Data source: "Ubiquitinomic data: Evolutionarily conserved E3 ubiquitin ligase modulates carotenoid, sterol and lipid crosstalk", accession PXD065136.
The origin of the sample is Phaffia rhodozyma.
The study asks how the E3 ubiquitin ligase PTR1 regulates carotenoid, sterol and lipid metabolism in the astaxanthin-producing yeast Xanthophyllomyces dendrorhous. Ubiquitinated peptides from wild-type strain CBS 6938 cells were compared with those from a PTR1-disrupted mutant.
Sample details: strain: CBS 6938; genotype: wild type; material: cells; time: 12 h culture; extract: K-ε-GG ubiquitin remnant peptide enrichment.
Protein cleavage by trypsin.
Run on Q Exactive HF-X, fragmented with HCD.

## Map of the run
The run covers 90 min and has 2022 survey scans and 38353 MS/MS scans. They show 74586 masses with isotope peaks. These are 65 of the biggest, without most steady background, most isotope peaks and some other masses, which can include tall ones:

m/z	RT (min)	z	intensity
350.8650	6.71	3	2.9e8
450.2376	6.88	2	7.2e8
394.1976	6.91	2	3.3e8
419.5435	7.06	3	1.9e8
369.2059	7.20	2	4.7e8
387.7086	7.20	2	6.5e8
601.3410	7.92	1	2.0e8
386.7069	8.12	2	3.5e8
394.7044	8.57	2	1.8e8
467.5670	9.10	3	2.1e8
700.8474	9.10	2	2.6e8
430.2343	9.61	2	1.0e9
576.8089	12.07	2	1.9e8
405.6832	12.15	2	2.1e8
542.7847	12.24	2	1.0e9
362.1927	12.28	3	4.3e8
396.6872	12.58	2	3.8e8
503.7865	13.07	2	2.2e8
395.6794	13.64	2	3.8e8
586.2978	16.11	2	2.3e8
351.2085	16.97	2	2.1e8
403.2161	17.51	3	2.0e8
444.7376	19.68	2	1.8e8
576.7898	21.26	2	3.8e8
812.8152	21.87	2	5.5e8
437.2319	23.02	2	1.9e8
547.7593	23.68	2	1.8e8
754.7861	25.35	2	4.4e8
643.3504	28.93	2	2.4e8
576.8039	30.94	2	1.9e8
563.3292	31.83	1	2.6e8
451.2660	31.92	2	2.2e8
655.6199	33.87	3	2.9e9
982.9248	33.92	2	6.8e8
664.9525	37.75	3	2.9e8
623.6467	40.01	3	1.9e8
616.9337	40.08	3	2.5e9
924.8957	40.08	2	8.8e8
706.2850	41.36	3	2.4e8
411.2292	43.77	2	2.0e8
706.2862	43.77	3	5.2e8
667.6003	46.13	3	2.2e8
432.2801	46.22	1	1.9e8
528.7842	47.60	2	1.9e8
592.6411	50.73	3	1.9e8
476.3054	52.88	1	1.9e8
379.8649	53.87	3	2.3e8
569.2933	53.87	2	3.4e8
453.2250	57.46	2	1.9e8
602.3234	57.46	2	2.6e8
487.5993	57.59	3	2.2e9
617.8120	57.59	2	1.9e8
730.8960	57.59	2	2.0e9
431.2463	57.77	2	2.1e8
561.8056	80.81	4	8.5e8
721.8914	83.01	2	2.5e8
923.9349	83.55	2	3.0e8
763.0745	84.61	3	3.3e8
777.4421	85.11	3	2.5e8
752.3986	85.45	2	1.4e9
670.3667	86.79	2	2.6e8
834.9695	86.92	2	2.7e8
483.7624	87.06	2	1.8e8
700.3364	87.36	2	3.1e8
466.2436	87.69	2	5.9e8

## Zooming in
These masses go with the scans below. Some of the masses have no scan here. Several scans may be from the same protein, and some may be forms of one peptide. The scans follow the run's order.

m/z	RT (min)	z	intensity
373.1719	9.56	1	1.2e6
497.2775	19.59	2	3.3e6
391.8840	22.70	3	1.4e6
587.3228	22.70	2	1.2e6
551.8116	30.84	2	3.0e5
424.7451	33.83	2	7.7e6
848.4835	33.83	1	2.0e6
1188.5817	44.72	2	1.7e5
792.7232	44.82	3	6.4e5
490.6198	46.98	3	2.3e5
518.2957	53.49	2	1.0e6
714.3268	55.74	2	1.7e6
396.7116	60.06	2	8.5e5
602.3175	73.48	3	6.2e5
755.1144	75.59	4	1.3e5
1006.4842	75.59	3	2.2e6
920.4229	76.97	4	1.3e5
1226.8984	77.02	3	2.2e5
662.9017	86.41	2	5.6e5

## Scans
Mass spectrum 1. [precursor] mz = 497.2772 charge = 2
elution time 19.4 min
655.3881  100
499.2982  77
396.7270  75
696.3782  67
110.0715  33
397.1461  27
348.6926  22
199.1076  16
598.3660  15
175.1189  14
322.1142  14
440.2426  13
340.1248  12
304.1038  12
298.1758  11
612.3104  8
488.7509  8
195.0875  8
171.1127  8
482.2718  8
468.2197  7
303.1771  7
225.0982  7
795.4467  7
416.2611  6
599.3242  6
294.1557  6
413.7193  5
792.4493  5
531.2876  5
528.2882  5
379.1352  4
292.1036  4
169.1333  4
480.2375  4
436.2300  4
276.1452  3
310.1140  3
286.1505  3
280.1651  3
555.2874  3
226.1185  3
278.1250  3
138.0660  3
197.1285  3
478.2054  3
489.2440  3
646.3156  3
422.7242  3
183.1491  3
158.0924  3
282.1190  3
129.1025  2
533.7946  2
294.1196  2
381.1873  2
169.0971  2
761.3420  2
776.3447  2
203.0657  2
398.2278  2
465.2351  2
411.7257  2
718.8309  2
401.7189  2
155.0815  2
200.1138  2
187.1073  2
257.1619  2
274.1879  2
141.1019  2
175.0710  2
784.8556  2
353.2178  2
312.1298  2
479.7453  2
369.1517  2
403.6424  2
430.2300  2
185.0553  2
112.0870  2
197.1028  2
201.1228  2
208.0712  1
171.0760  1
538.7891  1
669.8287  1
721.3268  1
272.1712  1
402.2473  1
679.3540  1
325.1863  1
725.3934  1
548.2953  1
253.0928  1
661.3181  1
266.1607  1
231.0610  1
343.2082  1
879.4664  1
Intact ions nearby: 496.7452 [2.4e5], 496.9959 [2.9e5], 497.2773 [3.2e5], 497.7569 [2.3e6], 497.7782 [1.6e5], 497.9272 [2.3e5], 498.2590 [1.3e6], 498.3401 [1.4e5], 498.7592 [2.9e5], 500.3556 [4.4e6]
Peak annotations: 175.12 y1 +R; 272.17 y2 +P; 343.21 y3 +A; 528.29 y5 +GQ; 599.32 y6 +A; 696.38 y7 +P; 348.69 y7²⁺; 795.45 y8 +V; 398.23 y8²⁺; 199.11 b2 +TP; 298.18 b3 +V; 158.09 y1-NH3; 679.35 y7-NH3; 280.17 b3-H2O; 171.11 a2; 226.12 int(PAG); 325.19 int(VPAG); 112.09 R-NH3 immonium
Rank 1: TPVPAGQAPR
Certainty: 99%
Probable co-eluting peptide: DSHGVPQVR (2+), giving 203.07 b2; 274.19 y2; 340.12 b3; 397.15 b4; 402.25 y3; 499.30 y4; 598.37 y5; 655.39 y6; 721.33 b7; 792.45 y7

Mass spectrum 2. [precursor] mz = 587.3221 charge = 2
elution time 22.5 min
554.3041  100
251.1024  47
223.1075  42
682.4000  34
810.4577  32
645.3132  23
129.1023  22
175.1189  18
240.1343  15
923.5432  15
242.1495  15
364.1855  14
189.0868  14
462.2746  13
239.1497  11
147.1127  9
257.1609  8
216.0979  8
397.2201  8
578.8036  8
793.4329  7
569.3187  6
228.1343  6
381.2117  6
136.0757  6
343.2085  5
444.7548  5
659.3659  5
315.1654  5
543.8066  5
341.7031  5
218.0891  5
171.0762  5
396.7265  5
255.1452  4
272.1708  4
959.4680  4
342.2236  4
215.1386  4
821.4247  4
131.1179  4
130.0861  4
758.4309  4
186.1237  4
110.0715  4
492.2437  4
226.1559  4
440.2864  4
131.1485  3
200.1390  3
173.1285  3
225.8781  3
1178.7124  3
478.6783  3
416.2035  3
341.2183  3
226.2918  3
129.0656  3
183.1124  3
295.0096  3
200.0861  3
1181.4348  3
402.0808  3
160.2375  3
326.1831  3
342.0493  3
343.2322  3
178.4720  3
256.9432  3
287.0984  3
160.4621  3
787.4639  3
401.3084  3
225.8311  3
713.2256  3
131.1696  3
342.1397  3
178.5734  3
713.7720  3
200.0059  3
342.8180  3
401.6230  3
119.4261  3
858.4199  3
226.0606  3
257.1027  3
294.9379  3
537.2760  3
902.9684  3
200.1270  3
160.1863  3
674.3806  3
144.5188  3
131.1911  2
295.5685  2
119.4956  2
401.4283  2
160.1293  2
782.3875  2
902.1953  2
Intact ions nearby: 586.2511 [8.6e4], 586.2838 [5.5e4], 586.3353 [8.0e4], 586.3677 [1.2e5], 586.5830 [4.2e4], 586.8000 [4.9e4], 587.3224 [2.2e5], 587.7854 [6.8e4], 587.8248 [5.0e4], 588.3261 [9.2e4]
Peak annotations: 175.12 y1 +R; 343.21 y3 +PA; 554.30 y5 +PN; 682.40 y6 +K; 341.70 y6²⁺; 810.46 y7 +Q; 923.54 y8 +L; 462.27 y8²⁺; 543.81 y9²⁺ +Y; 251.10 b2 +SY; 364.19 b3 +L; 492.24 b4 +Q; 326.18 y3-NH3; 537.28 y5-NH3; 793.43 y7-NH3; 397.22 y7-NH3²⁺; 223.11 a2; 578.80 precursor-NH3²⁺; 226.16 int(KP); 242.15 int(LQ); 257.16 int(QK); 136.08 Y immonium
Rank 1: SYLQKPNPAR
Certainty: 98%

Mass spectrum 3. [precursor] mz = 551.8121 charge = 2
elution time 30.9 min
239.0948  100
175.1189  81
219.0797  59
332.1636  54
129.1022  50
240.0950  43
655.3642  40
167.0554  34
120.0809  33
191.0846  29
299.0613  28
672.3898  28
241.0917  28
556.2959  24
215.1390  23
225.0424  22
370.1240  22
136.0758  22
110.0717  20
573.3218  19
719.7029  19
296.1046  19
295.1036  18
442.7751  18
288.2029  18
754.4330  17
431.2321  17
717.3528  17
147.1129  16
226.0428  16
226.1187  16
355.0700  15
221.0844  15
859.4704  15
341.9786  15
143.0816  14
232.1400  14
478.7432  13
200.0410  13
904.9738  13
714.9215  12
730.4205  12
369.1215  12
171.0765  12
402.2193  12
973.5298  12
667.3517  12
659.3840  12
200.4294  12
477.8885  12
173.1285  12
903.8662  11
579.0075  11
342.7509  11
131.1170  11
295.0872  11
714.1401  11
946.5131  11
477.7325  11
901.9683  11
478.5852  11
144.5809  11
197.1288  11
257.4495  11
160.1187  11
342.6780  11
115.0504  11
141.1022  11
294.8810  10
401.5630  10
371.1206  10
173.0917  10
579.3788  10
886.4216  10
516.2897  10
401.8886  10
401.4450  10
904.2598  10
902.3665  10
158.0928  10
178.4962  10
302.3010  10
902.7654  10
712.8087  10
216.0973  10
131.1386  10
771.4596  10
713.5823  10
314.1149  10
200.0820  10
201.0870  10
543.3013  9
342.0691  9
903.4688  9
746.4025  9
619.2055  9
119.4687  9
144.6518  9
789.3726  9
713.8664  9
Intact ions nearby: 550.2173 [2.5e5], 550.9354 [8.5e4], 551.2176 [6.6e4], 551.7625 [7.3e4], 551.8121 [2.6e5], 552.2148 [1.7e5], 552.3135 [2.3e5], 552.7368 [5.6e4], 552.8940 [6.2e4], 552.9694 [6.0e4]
Peak annotations: 175.12 y1 +R; 573.32 y5; 672.39 y6 +V; 771.46 y7 +V; 442.78 y8²⁺ +L; 219.08 b2 +SM; 332.16 b3 +L; 431.23 b4 +V; 158.09 y1-NH3; 556.30 y5-NH3; 655.36 y6-NH3; 754.43 y7-NH3; 191.08 a2; 543.30 precursor-NH3²⁺
Rank 1: SMLVVGANRR
Certainty: 80%

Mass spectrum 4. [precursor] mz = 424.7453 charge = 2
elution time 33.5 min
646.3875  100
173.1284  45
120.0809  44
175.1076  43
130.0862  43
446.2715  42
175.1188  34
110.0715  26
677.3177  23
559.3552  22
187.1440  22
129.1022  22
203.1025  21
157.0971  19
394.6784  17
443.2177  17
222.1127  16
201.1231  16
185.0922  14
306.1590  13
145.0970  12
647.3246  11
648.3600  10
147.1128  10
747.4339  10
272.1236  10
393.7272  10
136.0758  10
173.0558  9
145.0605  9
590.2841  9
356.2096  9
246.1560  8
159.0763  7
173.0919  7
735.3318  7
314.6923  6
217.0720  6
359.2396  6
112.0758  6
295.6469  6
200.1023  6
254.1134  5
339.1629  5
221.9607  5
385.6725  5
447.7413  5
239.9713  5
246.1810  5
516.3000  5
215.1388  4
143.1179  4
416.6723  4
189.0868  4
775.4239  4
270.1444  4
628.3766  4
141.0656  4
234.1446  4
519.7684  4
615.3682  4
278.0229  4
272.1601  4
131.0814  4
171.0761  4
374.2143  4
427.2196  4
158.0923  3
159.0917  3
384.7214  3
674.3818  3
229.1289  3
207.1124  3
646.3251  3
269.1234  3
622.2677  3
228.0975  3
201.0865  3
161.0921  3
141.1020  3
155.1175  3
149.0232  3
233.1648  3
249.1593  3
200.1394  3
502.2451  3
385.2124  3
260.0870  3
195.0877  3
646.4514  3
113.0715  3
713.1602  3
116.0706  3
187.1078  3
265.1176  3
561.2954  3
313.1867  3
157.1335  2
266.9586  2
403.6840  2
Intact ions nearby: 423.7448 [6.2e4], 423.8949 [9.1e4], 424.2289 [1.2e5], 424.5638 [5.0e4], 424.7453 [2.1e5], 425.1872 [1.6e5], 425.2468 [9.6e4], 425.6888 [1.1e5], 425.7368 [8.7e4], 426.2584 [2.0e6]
Peak annotations: 175.12 y1 +R; 246.16 y2 +A; 359.24 y3 +L; 446.27 y4 +S; 559.36 y5 +L; 646.39 y6 +S; 747.43 y7 +T; 203.10 b2 +TT; 158.09 y1-NH3; 229.13 y2-NH3; 628.38 y6-H2O; 314.69 y6-H2O²⁺; 185.09 b2-H2O; 272.12 b3-H2O; 175.11 a2; 272.16 int(SLA)
Rank 1: TTSLSLAR
Certainty: 99%

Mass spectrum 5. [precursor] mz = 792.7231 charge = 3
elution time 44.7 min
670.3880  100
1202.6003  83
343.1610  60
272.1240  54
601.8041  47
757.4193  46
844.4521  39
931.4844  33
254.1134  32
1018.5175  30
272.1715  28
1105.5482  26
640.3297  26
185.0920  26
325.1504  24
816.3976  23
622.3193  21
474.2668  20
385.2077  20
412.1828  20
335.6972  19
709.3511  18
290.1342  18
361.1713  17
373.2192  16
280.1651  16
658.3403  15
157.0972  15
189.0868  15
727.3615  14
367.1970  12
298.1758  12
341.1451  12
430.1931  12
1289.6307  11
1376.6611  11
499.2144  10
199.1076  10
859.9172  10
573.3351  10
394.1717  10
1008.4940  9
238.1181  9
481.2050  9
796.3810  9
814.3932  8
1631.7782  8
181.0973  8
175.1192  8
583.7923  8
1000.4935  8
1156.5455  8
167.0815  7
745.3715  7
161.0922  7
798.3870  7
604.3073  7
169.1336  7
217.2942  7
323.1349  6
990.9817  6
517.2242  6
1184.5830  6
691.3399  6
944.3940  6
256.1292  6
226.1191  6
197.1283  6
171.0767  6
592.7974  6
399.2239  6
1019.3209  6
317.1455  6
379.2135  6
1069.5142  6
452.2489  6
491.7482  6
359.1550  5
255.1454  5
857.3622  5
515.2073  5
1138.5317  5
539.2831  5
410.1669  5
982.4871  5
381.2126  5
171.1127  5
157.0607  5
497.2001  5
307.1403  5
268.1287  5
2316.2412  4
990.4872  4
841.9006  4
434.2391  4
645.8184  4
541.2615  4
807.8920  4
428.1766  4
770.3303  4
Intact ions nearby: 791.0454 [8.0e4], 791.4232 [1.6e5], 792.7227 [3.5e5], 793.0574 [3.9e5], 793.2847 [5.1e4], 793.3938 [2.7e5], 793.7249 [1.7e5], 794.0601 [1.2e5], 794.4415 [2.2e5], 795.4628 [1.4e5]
Peak annotations: 175.12 y1 +R; 272.17 y2 +P; 373.22 y3 +T; 474.27 y4 +T; 573.34 y5 +V; 670.39 y6 +P; 335.70 y6²⁺; 757.42 y7 +S; 379.21 y7²⁺; 844.45 y8 +S; 931.48 y9 +S; 1018.52 y10 +S; 1105.55 y11 +S; 1202.60 y12 +P; 601.80 y12²⁺; 1289.63 y13 +S; 1376.66 y14 +S; 1631.78 y17 +PSA; 816.40 y17²⁺; 859.92 y18²⁺ +S; 1008.49 y21²⁺ +PTV; 189.09 b2 +TS; 290.13 b3 +T; 361.17 b4 +A; 658.34 b7 +PTV; 745.37 b8 +S; 1000.49 b11 +PSA; 255.15 y2-NH3; 1184.58 y12-H2O; 592.80 y12-H2O²⁺; 171.08 b2-H2O; 272.12 b3-H2O; 343.16 b4-H2O; 541.26 b6-H2O; 640.33 b7-H2O; 727.36 b8-H2O; 982.49 b11-H2O; 1069.51 b12-H2O; 1156.55 b13-H2O; 161.09 a2; 157.10 int(SP-CO); 167.08 int(SP-H2O); 169.13 int(PV-CO); 171.11 int(PT-CO); 181.10 int(PT-H2O); 185.09 int(SP); 197.13 int(PV); 199.11 int(PT); 238.12 int(PSA-H2O); 256.13 int(PSA); 280.17 int(PTV-H2O); 298.18 int(PTV); 359.16 int(SSPS); 385.21 int(PTVS); 399.22 int(PVTT); 430.19 int(PSASS)
Rank 1: TSTAPTVSPSASSPSSSSSPVTTPR
Certainty: 99%

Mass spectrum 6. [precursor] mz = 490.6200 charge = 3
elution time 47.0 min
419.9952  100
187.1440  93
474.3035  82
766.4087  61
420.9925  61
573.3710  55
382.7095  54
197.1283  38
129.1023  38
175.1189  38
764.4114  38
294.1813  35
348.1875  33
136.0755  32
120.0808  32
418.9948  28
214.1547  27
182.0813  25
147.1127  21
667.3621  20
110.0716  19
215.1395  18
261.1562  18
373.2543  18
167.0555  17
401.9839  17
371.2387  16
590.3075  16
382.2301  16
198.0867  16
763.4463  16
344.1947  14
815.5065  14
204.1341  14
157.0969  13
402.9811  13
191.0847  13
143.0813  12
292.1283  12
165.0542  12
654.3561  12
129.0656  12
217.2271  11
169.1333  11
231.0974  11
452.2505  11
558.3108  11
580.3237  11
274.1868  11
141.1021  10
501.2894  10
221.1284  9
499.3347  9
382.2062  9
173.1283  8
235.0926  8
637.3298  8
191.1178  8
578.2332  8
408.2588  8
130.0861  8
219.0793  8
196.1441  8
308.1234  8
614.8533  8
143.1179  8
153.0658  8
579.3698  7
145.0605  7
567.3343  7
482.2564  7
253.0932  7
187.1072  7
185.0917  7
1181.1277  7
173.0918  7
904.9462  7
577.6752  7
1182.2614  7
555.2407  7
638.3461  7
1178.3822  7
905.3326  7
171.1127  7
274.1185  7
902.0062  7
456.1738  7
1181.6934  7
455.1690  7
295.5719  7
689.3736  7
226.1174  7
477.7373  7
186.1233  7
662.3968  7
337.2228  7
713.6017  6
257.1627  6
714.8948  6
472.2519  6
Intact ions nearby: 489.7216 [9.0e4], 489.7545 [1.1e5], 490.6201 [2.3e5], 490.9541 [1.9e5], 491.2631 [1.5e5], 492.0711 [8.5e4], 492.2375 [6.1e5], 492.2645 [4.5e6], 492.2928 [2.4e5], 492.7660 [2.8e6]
Peak annotations: none
Rank 1: no reliable match

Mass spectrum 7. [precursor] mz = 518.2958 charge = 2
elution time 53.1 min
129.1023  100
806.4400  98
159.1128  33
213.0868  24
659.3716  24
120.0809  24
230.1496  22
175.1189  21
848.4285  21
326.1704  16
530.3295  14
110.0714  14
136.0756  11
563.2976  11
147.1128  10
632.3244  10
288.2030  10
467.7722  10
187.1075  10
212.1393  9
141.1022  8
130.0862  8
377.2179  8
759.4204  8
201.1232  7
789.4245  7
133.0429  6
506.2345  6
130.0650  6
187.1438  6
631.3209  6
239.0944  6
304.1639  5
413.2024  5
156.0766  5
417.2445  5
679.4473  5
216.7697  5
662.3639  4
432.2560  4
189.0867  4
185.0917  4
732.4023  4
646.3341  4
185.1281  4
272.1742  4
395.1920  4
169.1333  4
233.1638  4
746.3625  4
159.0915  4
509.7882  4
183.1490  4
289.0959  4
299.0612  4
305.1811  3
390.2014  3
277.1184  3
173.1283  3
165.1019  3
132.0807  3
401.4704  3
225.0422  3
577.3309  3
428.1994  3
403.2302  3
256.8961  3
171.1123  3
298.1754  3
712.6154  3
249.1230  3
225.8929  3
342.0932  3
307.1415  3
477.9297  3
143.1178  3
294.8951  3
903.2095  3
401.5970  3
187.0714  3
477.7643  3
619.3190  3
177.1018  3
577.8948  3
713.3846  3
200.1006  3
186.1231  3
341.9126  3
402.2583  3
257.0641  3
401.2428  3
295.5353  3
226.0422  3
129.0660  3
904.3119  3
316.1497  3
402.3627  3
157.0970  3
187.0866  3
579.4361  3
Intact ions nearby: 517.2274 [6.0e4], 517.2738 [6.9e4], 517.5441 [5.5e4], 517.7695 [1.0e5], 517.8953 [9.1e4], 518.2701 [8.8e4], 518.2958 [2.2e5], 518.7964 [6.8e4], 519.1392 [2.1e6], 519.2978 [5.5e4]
Peak annotations: 175.12 y1 +R; 304.16 y2 +E; 417.24 y3 +L; 530.33 y4 +L; 659.37 y5 +E; 806.44 y6 +F; 467.77 y7²⁺ +K; 230.15 b2 +TK; 377.22 b3 +F; 212.14 b2-H2O; 390.20 int(FEL); 120.08 F immonium
Rank 1: TKFELLER
Certainty: 99%
Probable co-eluting peptide: SRFDILGTK (2+), giving 147.11 y1; 305.18 y3; 506.23 b4; 619.32 b5; 732.40 b6; 789.42 b7

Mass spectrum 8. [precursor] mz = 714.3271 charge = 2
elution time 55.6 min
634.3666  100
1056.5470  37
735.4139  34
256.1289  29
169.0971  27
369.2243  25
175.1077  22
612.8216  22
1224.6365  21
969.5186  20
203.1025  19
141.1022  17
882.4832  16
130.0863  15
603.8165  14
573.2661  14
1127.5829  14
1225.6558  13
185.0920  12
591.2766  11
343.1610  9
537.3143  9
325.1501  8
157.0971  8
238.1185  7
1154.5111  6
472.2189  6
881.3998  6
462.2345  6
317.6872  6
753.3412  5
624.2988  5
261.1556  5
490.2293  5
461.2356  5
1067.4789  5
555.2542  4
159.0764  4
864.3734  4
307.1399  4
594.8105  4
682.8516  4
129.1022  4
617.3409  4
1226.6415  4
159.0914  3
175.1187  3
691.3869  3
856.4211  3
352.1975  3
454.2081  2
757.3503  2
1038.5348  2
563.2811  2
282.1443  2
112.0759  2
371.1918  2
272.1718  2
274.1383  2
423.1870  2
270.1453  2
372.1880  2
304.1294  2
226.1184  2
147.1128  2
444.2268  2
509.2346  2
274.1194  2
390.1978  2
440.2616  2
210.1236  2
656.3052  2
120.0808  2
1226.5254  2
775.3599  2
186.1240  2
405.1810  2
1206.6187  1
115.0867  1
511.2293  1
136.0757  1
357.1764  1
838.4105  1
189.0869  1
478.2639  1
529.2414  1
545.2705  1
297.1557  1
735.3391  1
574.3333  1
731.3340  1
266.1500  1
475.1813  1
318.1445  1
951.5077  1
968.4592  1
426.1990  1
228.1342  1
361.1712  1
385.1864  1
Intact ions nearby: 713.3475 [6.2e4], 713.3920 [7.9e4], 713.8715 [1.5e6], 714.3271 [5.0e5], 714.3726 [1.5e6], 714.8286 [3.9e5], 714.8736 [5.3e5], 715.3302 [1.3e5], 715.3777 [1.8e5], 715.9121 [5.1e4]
Peak annotations: 147.11 y1 +K; 261.16 y2 +N; 390.20 y3 +E; 461.24 y4 +A; 624.30 y5 +Y; 753.34 y6 +E; 881.40 y7 +Q; 1067.48 y8 +W; 1154.51 y9 +S; 203.10 b2 +TT; 274.14 b3 +A; 361.17 b4 +S; 129.10 y1-H2O; 130.09 y1-NH3; 372.19 y3-H2O; 864.37 y7-NH3; 185.09 b2-H2O; 256.13 b3-H2O; 343.16 b4-H2O; 529.24 b5-H2O; 175.11 a2; 136.08 Y immonium; 159.09 W immonium
Rank 1: TTASWQEYAENK
Certainty: 99%
Probable co-eluting peptide: TTPASSFTPPAPPR (2+), giving 175.12 y1; 272.17 y2; 369.22 y3; 371.19 b4; 440.26 y4; 537.31 y5; 634.37 y6; 735.41 y7; 882.48 y8; 969.52 y9; 1056.55 y10; 1127.58 y11; 1224.64 y12

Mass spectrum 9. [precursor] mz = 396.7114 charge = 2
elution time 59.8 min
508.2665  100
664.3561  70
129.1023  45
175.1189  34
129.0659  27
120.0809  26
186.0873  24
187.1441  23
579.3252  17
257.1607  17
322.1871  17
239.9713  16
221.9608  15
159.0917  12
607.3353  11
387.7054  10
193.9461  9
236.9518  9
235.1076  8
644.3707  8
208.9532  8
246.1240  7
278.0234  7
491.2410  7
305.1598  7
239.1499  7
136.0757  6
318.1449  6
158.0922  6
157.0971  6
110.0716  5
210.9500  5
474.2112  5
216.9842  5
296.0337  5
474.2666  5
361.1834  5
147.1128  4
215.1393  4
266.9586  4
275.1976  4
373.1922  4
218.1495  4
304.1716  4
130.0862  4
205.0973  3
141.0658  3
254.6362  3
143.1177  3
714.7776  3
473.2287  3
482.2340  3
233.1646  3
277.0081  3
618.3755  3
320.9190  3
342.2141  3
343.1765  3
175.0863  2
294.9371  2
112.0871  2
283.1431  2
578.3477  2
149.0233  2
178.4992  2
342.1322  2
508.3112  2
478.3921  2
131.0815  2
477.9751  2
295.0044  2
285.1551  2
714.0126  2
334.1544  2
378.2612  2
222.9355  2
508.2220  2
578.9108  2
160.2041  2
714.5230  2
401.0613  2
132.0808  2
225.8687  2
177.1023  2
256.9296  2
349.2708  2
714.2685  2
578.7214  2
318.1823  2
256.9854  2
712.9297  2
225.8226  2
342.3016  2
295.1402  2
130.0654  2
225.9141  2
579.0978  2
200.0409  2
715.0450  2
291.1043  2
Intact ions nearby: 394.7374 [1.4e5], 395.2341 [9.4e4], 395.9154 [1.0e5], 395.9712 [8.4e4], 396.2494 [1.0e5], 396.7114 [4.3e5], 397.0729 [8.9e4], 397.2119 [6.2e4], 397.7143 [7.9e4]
Peak annotations: 175.12 y1 +R; 322.19 y2 +F; 508.27 y3 +W; 607.34 y4 +V; 304.17 y4²⁺; 664.36 y5 +G; 129.07 b2 +GA; 186.09 b3 +G; 285.16 b4 +V; 305.16 y2-NH3; 491.24 y3-NH3; 158.09 a3; 257.16 a4; 387.71 precursor-H2O²⁺; 129.10 int(GV-CO); 157.10 int(GV); 334.15 int(WF); 343.18 int(GVW); 112.09 R-NH3 immonium; 120.08 F immonium; 159.09 W immonium
Rank 1: GAGVWFR
Certainty: 95%
Probable co-eluting peptide: FGLLGER (2+), giving 205.10 b2; 318.18 b3; 361.18 y3; 474.27 y4; 644.37 y6

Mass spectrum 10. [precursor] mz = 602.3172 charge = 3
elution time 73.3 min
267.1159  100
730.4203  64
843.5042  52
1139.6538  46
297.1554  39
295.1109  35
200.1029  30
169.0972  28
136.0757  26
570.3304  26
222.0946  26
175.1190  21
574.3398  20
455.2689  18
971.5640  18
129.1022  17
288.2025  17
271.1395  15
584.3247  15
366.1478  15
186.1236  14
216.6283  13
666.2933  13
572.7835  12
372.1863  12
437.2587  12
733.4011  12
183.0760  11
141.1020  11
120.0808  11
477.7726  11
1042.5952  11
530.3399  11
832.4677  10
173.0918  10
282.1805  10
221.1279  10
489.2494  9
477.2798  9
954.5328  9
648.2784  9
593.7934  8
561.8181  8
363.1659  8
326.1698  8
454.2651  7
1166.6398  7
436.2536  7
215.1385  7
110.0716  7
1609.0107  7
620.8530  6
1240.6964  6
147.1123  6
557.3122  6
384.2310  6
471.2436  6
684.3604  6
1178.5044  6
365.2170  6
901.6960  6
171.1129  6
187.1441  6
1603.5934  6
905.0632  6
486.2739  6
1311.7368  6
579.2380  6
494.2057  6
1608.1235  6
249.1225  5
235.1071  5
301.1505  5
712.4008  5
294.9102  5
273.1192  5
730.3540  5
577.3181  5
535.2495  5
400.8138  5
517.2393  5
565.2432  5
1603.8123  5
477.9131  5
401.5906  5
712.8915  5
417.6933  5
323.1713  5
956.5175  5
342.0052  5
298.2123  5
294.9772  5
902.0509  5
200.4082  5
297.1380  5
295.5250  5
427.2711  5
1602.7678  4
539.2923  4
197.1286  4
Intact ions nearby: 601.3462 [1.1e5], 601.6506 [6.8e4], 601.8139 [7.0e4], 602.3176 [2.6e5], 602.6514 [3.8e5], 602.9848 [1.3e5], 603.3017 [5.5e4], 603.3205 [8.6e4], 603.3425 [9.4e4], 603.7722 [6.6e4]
Peak annotations: 175.12 y1 +R; 288.20 y2 +L; 530.34 y3 +K(gg); 730.42 y5 +EA; 843.50 y6 +L; 971.56 y7 +Q; 1042.60 y8 +A; 1139.65 y9 +P; 570.33 y9²⁺; 1240.70 y10 +T; 620.85 y10²⁺; 1311.74 y11 +A; 295.11 b2 +MY; 366.15 b3 +A; 494.21 b4 +Q; 565.24 b5 +A; 666.29 b6 +T; 954.53 y7-NH3; 477.28 y7-H2O²⁺; 477.77 y7-NH3²⁺; 561.82 y9-NH3²⁺; 648.28 b6-H2O; 267.12 a2; 141.10 int(PA-CO); 169.10 int(PA); 173.09 int(AT); 200.10 int(AQ); 235.11 int(YA); 271.14 int(AQA); 297.16 int(PAQ); 301.15 int(QAT); 363.17 int(YAQ); 136.08 Y immonium
Rank 1: MYAQATPAQLEAK(gg)LR
Certainty: 99%
Probable co-eluting peptide: GSQVVAWTSLR (2+), giving 273.12 b3; 372.19 b4; 733.40 y6; 832.47 y7

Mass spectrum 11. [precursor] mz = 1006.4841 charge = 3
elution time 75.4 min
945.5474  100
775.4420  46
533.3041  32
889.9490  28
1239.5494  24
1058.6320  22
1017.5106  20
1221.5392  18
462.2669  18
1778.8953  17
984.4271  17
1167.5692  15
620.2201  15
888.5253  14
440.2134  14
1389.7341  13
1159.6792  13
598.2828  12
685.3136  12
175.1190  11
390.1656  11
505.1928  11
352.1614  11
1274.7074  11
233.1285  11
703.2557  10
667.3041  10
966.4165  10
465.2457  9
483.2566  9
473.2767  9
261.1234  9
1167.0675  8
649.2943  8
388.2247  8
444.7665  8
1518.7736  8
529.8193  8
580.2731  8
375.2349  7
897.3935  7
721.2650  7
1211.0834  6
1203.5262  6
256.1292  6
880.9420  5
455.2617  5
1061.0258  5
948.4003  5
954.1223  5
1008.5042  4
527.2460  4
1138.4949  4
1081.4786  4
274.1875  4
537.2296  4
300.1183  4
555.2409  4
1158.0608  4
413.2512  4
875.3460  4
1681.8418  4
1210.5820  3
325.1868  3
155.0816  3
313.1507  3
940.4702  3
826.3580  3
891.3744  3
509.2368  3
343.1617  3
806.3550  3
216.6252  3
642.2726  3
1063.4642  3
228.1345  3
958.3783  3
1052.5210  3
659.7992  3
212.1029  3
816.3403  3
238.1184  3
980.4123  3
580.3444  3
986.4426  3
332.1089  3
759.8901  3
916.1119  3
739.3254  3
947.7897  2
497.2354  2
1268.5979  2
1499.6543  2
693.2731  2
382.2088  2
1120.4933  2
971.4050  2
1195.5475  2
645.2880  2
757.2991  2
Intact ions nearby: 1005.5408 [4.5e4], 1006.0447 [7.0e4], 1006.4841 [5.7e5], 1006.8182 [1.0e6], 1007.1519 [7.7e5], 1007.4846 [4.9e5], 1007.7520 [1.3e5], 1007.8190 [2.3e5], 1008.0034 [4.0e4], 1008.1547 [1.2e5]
Peak annotations: 175.12 y1 +R; 274.19 y2 +V; 375.23 y3 +T; 462.27 y4 +S; 533.30 y5 +A; 775.44 y6 +K(gg); 388.22 y6²⁺; 888.53 y7 +I; 444.77 y7²⁺; 945.55 y8 +G; 473.28 y8²⁺; 1058.63 y9 +I; 529.82 y9²⁺; 1159.68 y10 +T; 580.34 y10²⁺; 1274.71 y11 +D; 1389.73 y12 +D; 1518.77 y13 +E; 759.89 y13²⁺; 1681.84 y14 +Y; 1778.90 y15 +P; 889.95 y15²⁺; 940.47 y16²⁺ +T; 1017.51 y18²⁺ +PG; 1061.03 y19²⁺ +S; 1167.07 y21²⁺ +PD; 1210.58 y22²⁺ +S; 256.13 b3 +TGP; 313.15 b4 +G; 483.26 b6 +GL; 598.28 b7 +D; 685.31 b8 +S; 897.39 b10 +PD; 984.43 b11 +S; 1081.48 b12 +P; 1138.49 b13 +G; 1239.55 b14 +T; 1499.65 b16 +PY; 880.94 y15-H2O²⁺; 1008.50 y18-H2O²⁺; 1052.52 y19-NH3²⁺; 1158.06 y21-H2O²⁺; 238.12 b3-H2O; 352.16 b5-H2O; 465.25 b6-H2O; 580.27 b7-H2O; 667.30 b8-H2O; 966.42 b11-H2O; 1063.46 b12-H2O; 1120.49 b13-H2O; 1221.54 b14-H2O; 228.13 a3; 455.26 a6; 155.08 int(GP); 212.10 int(GPG); 233.13 int(PY-CO); 261.12 int(PY); 300.12 int(DSP); 325.19 int(PGGL); 332.11 int(DDT); 343.16 int(GGLD); 390.17 int(PYE); 413.25 int(GIK(gg)); 440.21 int(PGGLD); 505.19 int(PYED); 527.25 int(PGGLDS); 555.24 int(PDSPGT); 620.22 int(PYEDD); 645.29 int(PGTPYE); 721.27 int(PYEDDT); 1167.57 y21²⁺ 13C; 1211.08 y22²⁺ 13C
Rank 1: TGPGGLDSPDSPGTPYEDDTIGIK(gg)ASTVR
Certainty: 99%

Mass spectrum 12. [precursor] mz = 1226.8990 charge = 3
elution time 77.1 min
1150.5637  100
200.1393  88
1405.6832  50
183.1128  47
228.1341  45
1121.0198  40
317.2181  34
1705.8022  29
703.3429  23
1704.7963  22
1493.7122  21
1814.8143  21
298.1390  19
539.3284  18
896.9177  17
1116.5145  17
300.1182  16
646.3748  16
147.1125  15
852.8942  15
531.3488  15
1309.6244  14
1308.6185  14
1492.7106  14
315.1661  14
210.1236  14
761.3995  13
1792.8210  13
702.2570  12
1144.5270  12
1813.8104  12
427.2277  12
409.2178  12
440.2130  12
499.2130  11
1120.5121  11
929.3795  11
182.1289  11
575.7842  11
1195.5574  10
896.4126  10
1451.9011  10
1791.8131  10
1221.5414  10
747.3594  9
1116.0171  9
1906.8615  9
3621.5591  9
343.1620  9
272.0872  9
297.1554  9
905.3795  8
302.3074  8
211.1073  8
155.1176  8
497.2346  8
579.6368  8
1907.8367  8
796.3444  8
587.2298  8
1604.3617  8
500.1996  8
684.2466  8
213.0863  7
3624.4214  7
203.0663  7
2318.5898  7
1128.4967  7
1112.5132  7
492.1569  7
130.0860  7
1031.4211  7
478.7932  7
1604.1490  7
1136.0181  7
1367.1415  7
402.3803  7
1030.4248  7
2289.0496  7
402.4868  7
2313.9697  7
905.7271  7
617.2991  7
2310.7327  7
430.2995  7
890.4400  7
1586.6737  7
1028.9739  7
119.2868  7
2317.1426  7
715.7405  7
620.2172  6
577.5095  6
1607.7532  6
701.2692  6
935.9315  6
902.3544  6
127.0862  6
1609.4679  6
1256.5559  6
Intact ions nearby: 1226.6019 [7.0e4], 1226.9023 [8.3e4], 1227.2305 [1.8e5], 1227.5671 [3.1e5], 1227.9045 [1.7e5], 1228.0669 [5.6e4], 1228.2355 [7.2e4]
Peak annotations: 147.11 y1 +K; 317.22 y3 +GI; 430.30 y4 +I; 531.35 y5 +T; 646.37 y6 +D; 761.40 y7 +D; 890.44 y8 +E; 1150.56 y10 +PY; 575.78 y10²⁺; 1308.62 y12 +GT; 1405.68 y13 +P; 703.34 y13²⁺; 1492.71 y14 +S; 1607.75 y15 +D; 1704.80 y16 +P; 852.89 y16²⁺; 1791.81 y17 +S; 896.41 y17²⁺; 1906.86 y18 +D; 1116.02 y22²⁺; 1144.53 y23²⁺ +G; 228.13 b2 +QV; 315.17 b3 +S; 130.09 y1-NH3; 617.30 y11-H2O²⁺; 1136.02 y23-NH3²⁺; 210.12 b2-H2O; 211.11 b2-NH3; 297.16 b3-H2O; 298.14 b3-NH3; 499.21 b5-H2O; 500.20 b5-NH3; 587.23 b6-NH3; 701.27 b7-H2O; 702.26 b7-NH3; 929.38 b9-H2O; 1030.42 b10-H2O; 1031.42 b10-NH3; 935.93 b18-NH3²⁺; 1128.50 b22-H2O²⁺; 1256.56 b25-NH3²⁺; 200.14 a2; 203.07 int(SD); 213.09 int(PD); 300.12 int(DSP); 343.16 int(GGLD); 440.21 int(PGGLD); 620.22 int(PYEDD); 896.92 y17²⁺ 13C; 1116.51 y22²⁺ 13C; 1309.62 y12 13C; 1493.71 y14 13C; 1705.80 y16 13C; 1792.82 y17 13C
Rank 1: QVSSDSDLDTK(gg)TGPGGLDSPDSPGTPYEDDTIGIK
Certainty: 99%

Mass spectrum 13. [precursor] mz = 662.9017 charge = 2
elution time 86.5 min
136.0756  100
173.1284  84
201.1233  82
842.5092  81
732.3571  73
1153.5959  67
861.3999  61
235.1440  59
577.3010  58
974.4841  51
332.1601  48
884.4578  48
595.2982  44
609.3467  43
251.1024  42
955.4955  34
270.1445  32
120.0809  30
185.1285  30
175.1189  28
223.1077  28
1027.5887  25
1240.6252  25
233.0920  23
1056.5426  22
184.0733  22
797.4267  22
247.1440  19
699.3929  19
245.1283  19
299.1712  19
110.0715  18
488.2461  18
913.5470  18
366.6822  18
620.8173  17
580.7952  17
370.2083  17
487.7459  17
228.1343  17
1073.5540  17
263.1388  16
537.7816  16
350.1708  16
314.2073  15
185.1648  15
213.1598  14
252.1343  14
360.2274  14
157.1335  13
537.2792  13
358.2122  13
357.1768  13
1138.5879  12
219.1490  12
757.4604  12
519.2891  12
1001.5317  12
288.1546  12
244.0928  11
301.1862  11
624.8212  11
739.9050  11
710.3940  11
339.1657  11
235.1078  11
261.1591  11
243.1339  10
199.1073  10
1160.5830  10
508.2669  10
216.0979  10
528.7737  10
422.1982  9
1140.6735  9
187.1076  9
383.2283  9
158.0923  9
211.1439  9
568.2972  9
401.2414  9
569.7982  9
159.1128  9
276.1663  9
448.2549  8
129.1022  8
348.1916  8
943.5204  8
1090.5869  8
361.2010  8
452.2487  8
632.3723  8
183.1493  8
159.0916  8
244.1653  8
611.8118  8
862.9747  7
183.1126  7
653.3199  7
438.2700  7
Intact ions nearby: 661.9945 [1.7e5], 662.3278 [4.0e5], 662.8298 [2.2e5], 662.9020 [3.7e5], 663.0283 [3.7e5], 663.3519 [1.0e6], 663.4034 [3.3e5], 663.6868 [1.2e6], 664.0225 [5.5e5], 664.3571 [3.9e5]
Peak annotations: 175.12 y1 +R; 519.29 y5; 632.37 y6 +L; 842.51 y8 +PL; 913.55 y9 +A; 1027.59 y10 +N; 1140.67 y11 +L; 185.13 b2 +IA; 158.09 y1-NH3; 157.13 a2
Rank 1: IALNAPLLSLSGR
Certainty: 90%
Probable co-eluting peptide: SLLSSLFSPTASSTPHVTR (3+), giving 201.12 b2; 276.17 y2; 314.21 b3; 401.24 b4; 609.35 y5; 710.39 y6; 797.43 y7; 884.46 y8; 955.50 y9; 1056.54 y10; 1153.60 y11; 1240.63 y12

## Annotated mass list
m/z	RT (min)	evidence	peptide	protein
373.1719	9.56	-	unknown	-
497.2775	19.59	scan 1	TPVPAGQAPR	Actin-related protein-Arp4p/Act3p (A0A0F7SEI6)
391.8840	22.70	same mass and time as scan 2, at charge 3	SYLQKPNPAR	Actin-related protein-Arp4p/Act3p (A0A0F7SEI6)
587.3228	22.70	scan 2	SYLQKPNPAR	Actin-related protein-Arp4p/Act3p (A0A0F7SEI6)
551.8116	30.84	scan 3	SMLVVGANRR (uncertain)	General substrate transporter (A0A0F7SSK3), if the peptide is right
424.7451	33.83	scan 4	TTSLSLAR	WD40 repeat-containing protein (A0A0F7SGN0)
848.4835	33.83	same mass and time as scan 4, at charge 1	TTSLSLAR	WD40 repeat-containing protein (A0A0F7SGN0)
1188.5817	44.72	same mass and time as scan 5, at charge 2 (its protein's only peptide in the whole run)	TSTAPTVSPSASSPSSSSSPVTTPR	Uncharacterized protein (A0A0F7SSG2) (rests on one peptide)
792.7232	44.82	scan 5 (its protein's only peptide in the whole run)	TSTAPTVSPSASSPSSSSSPVTTPR	Uncharacterized protein (A0A0F7SSG2) (rests on one peptide)
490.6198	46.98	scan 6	unknown	-
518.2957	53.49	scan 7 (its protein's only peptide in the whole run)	TKFELLER	Uncharacterized conserved protein (A0A0F7SGG3) (rests on one peptide)
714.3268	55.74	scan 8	TTASWQEYAENK	Actin-related protein-Arp4p/Act3p (A0A0F7SEI6)
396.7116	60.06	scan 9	GAGVWFR	WD40 repeat-containing protein (A0A0F7SGN0)
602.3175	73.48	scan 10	MYAQATPAQLEAK(gg)LR	General substrate transporter (A0A0F7SSK3)
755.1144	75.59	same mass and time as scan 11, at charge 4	TGPGGLDSPDSPGTPYEDDTIGIK(gg)ASTVR	General substrate transporter (A0A0F7SSK3)
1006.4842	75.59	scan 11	TGPGGLDSPDSPGTPYEDDTIGIK(gg)ASTVR	General substrate transporter (A0A0F7SSK3)
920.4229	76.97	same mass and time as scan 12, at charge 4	QVSSDSDLDTK(gg)TGPGGLDSPDSPGTPYEDDTIGIK	General substrate transporter (A0A0F7SSK3)
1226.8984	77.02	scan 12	QVSSDSDLDTK(gg)TGPGGLDSPDSPGTPYEDDTIGIK	General substrate transporter (A0A0F7SSK3)
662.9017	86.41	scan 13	IALNAPLLSLSGR	WD40 repeat-containing protein (A0A0F7SGN0)

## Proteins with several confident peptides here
- Scans 1, 2 and 8: 3 peptides of Actin-related protein-Arp4p/Act3p (A0A0F7SEI6, Phaffia rhodozyma). These scans cover residues 227-236, 252-261 and 274-285 of its 473 residues.
- Scans 4, 9 and 13: 3 peptides of WD40 repeat-containing protein (A0A0F7SGN0, Phaffia rhodozyma). These scans cover residues 82-89, 156-162 and 193-205 of its 334 residues.
- Scans 10, 11 and 12: 3 peptides of General substrate transporter (A0A0F7SSK3, Phaffia rhodozyma). These scans cover residues 11-50 and 273-287 of its 559 residues. Scan 3 may belong here too.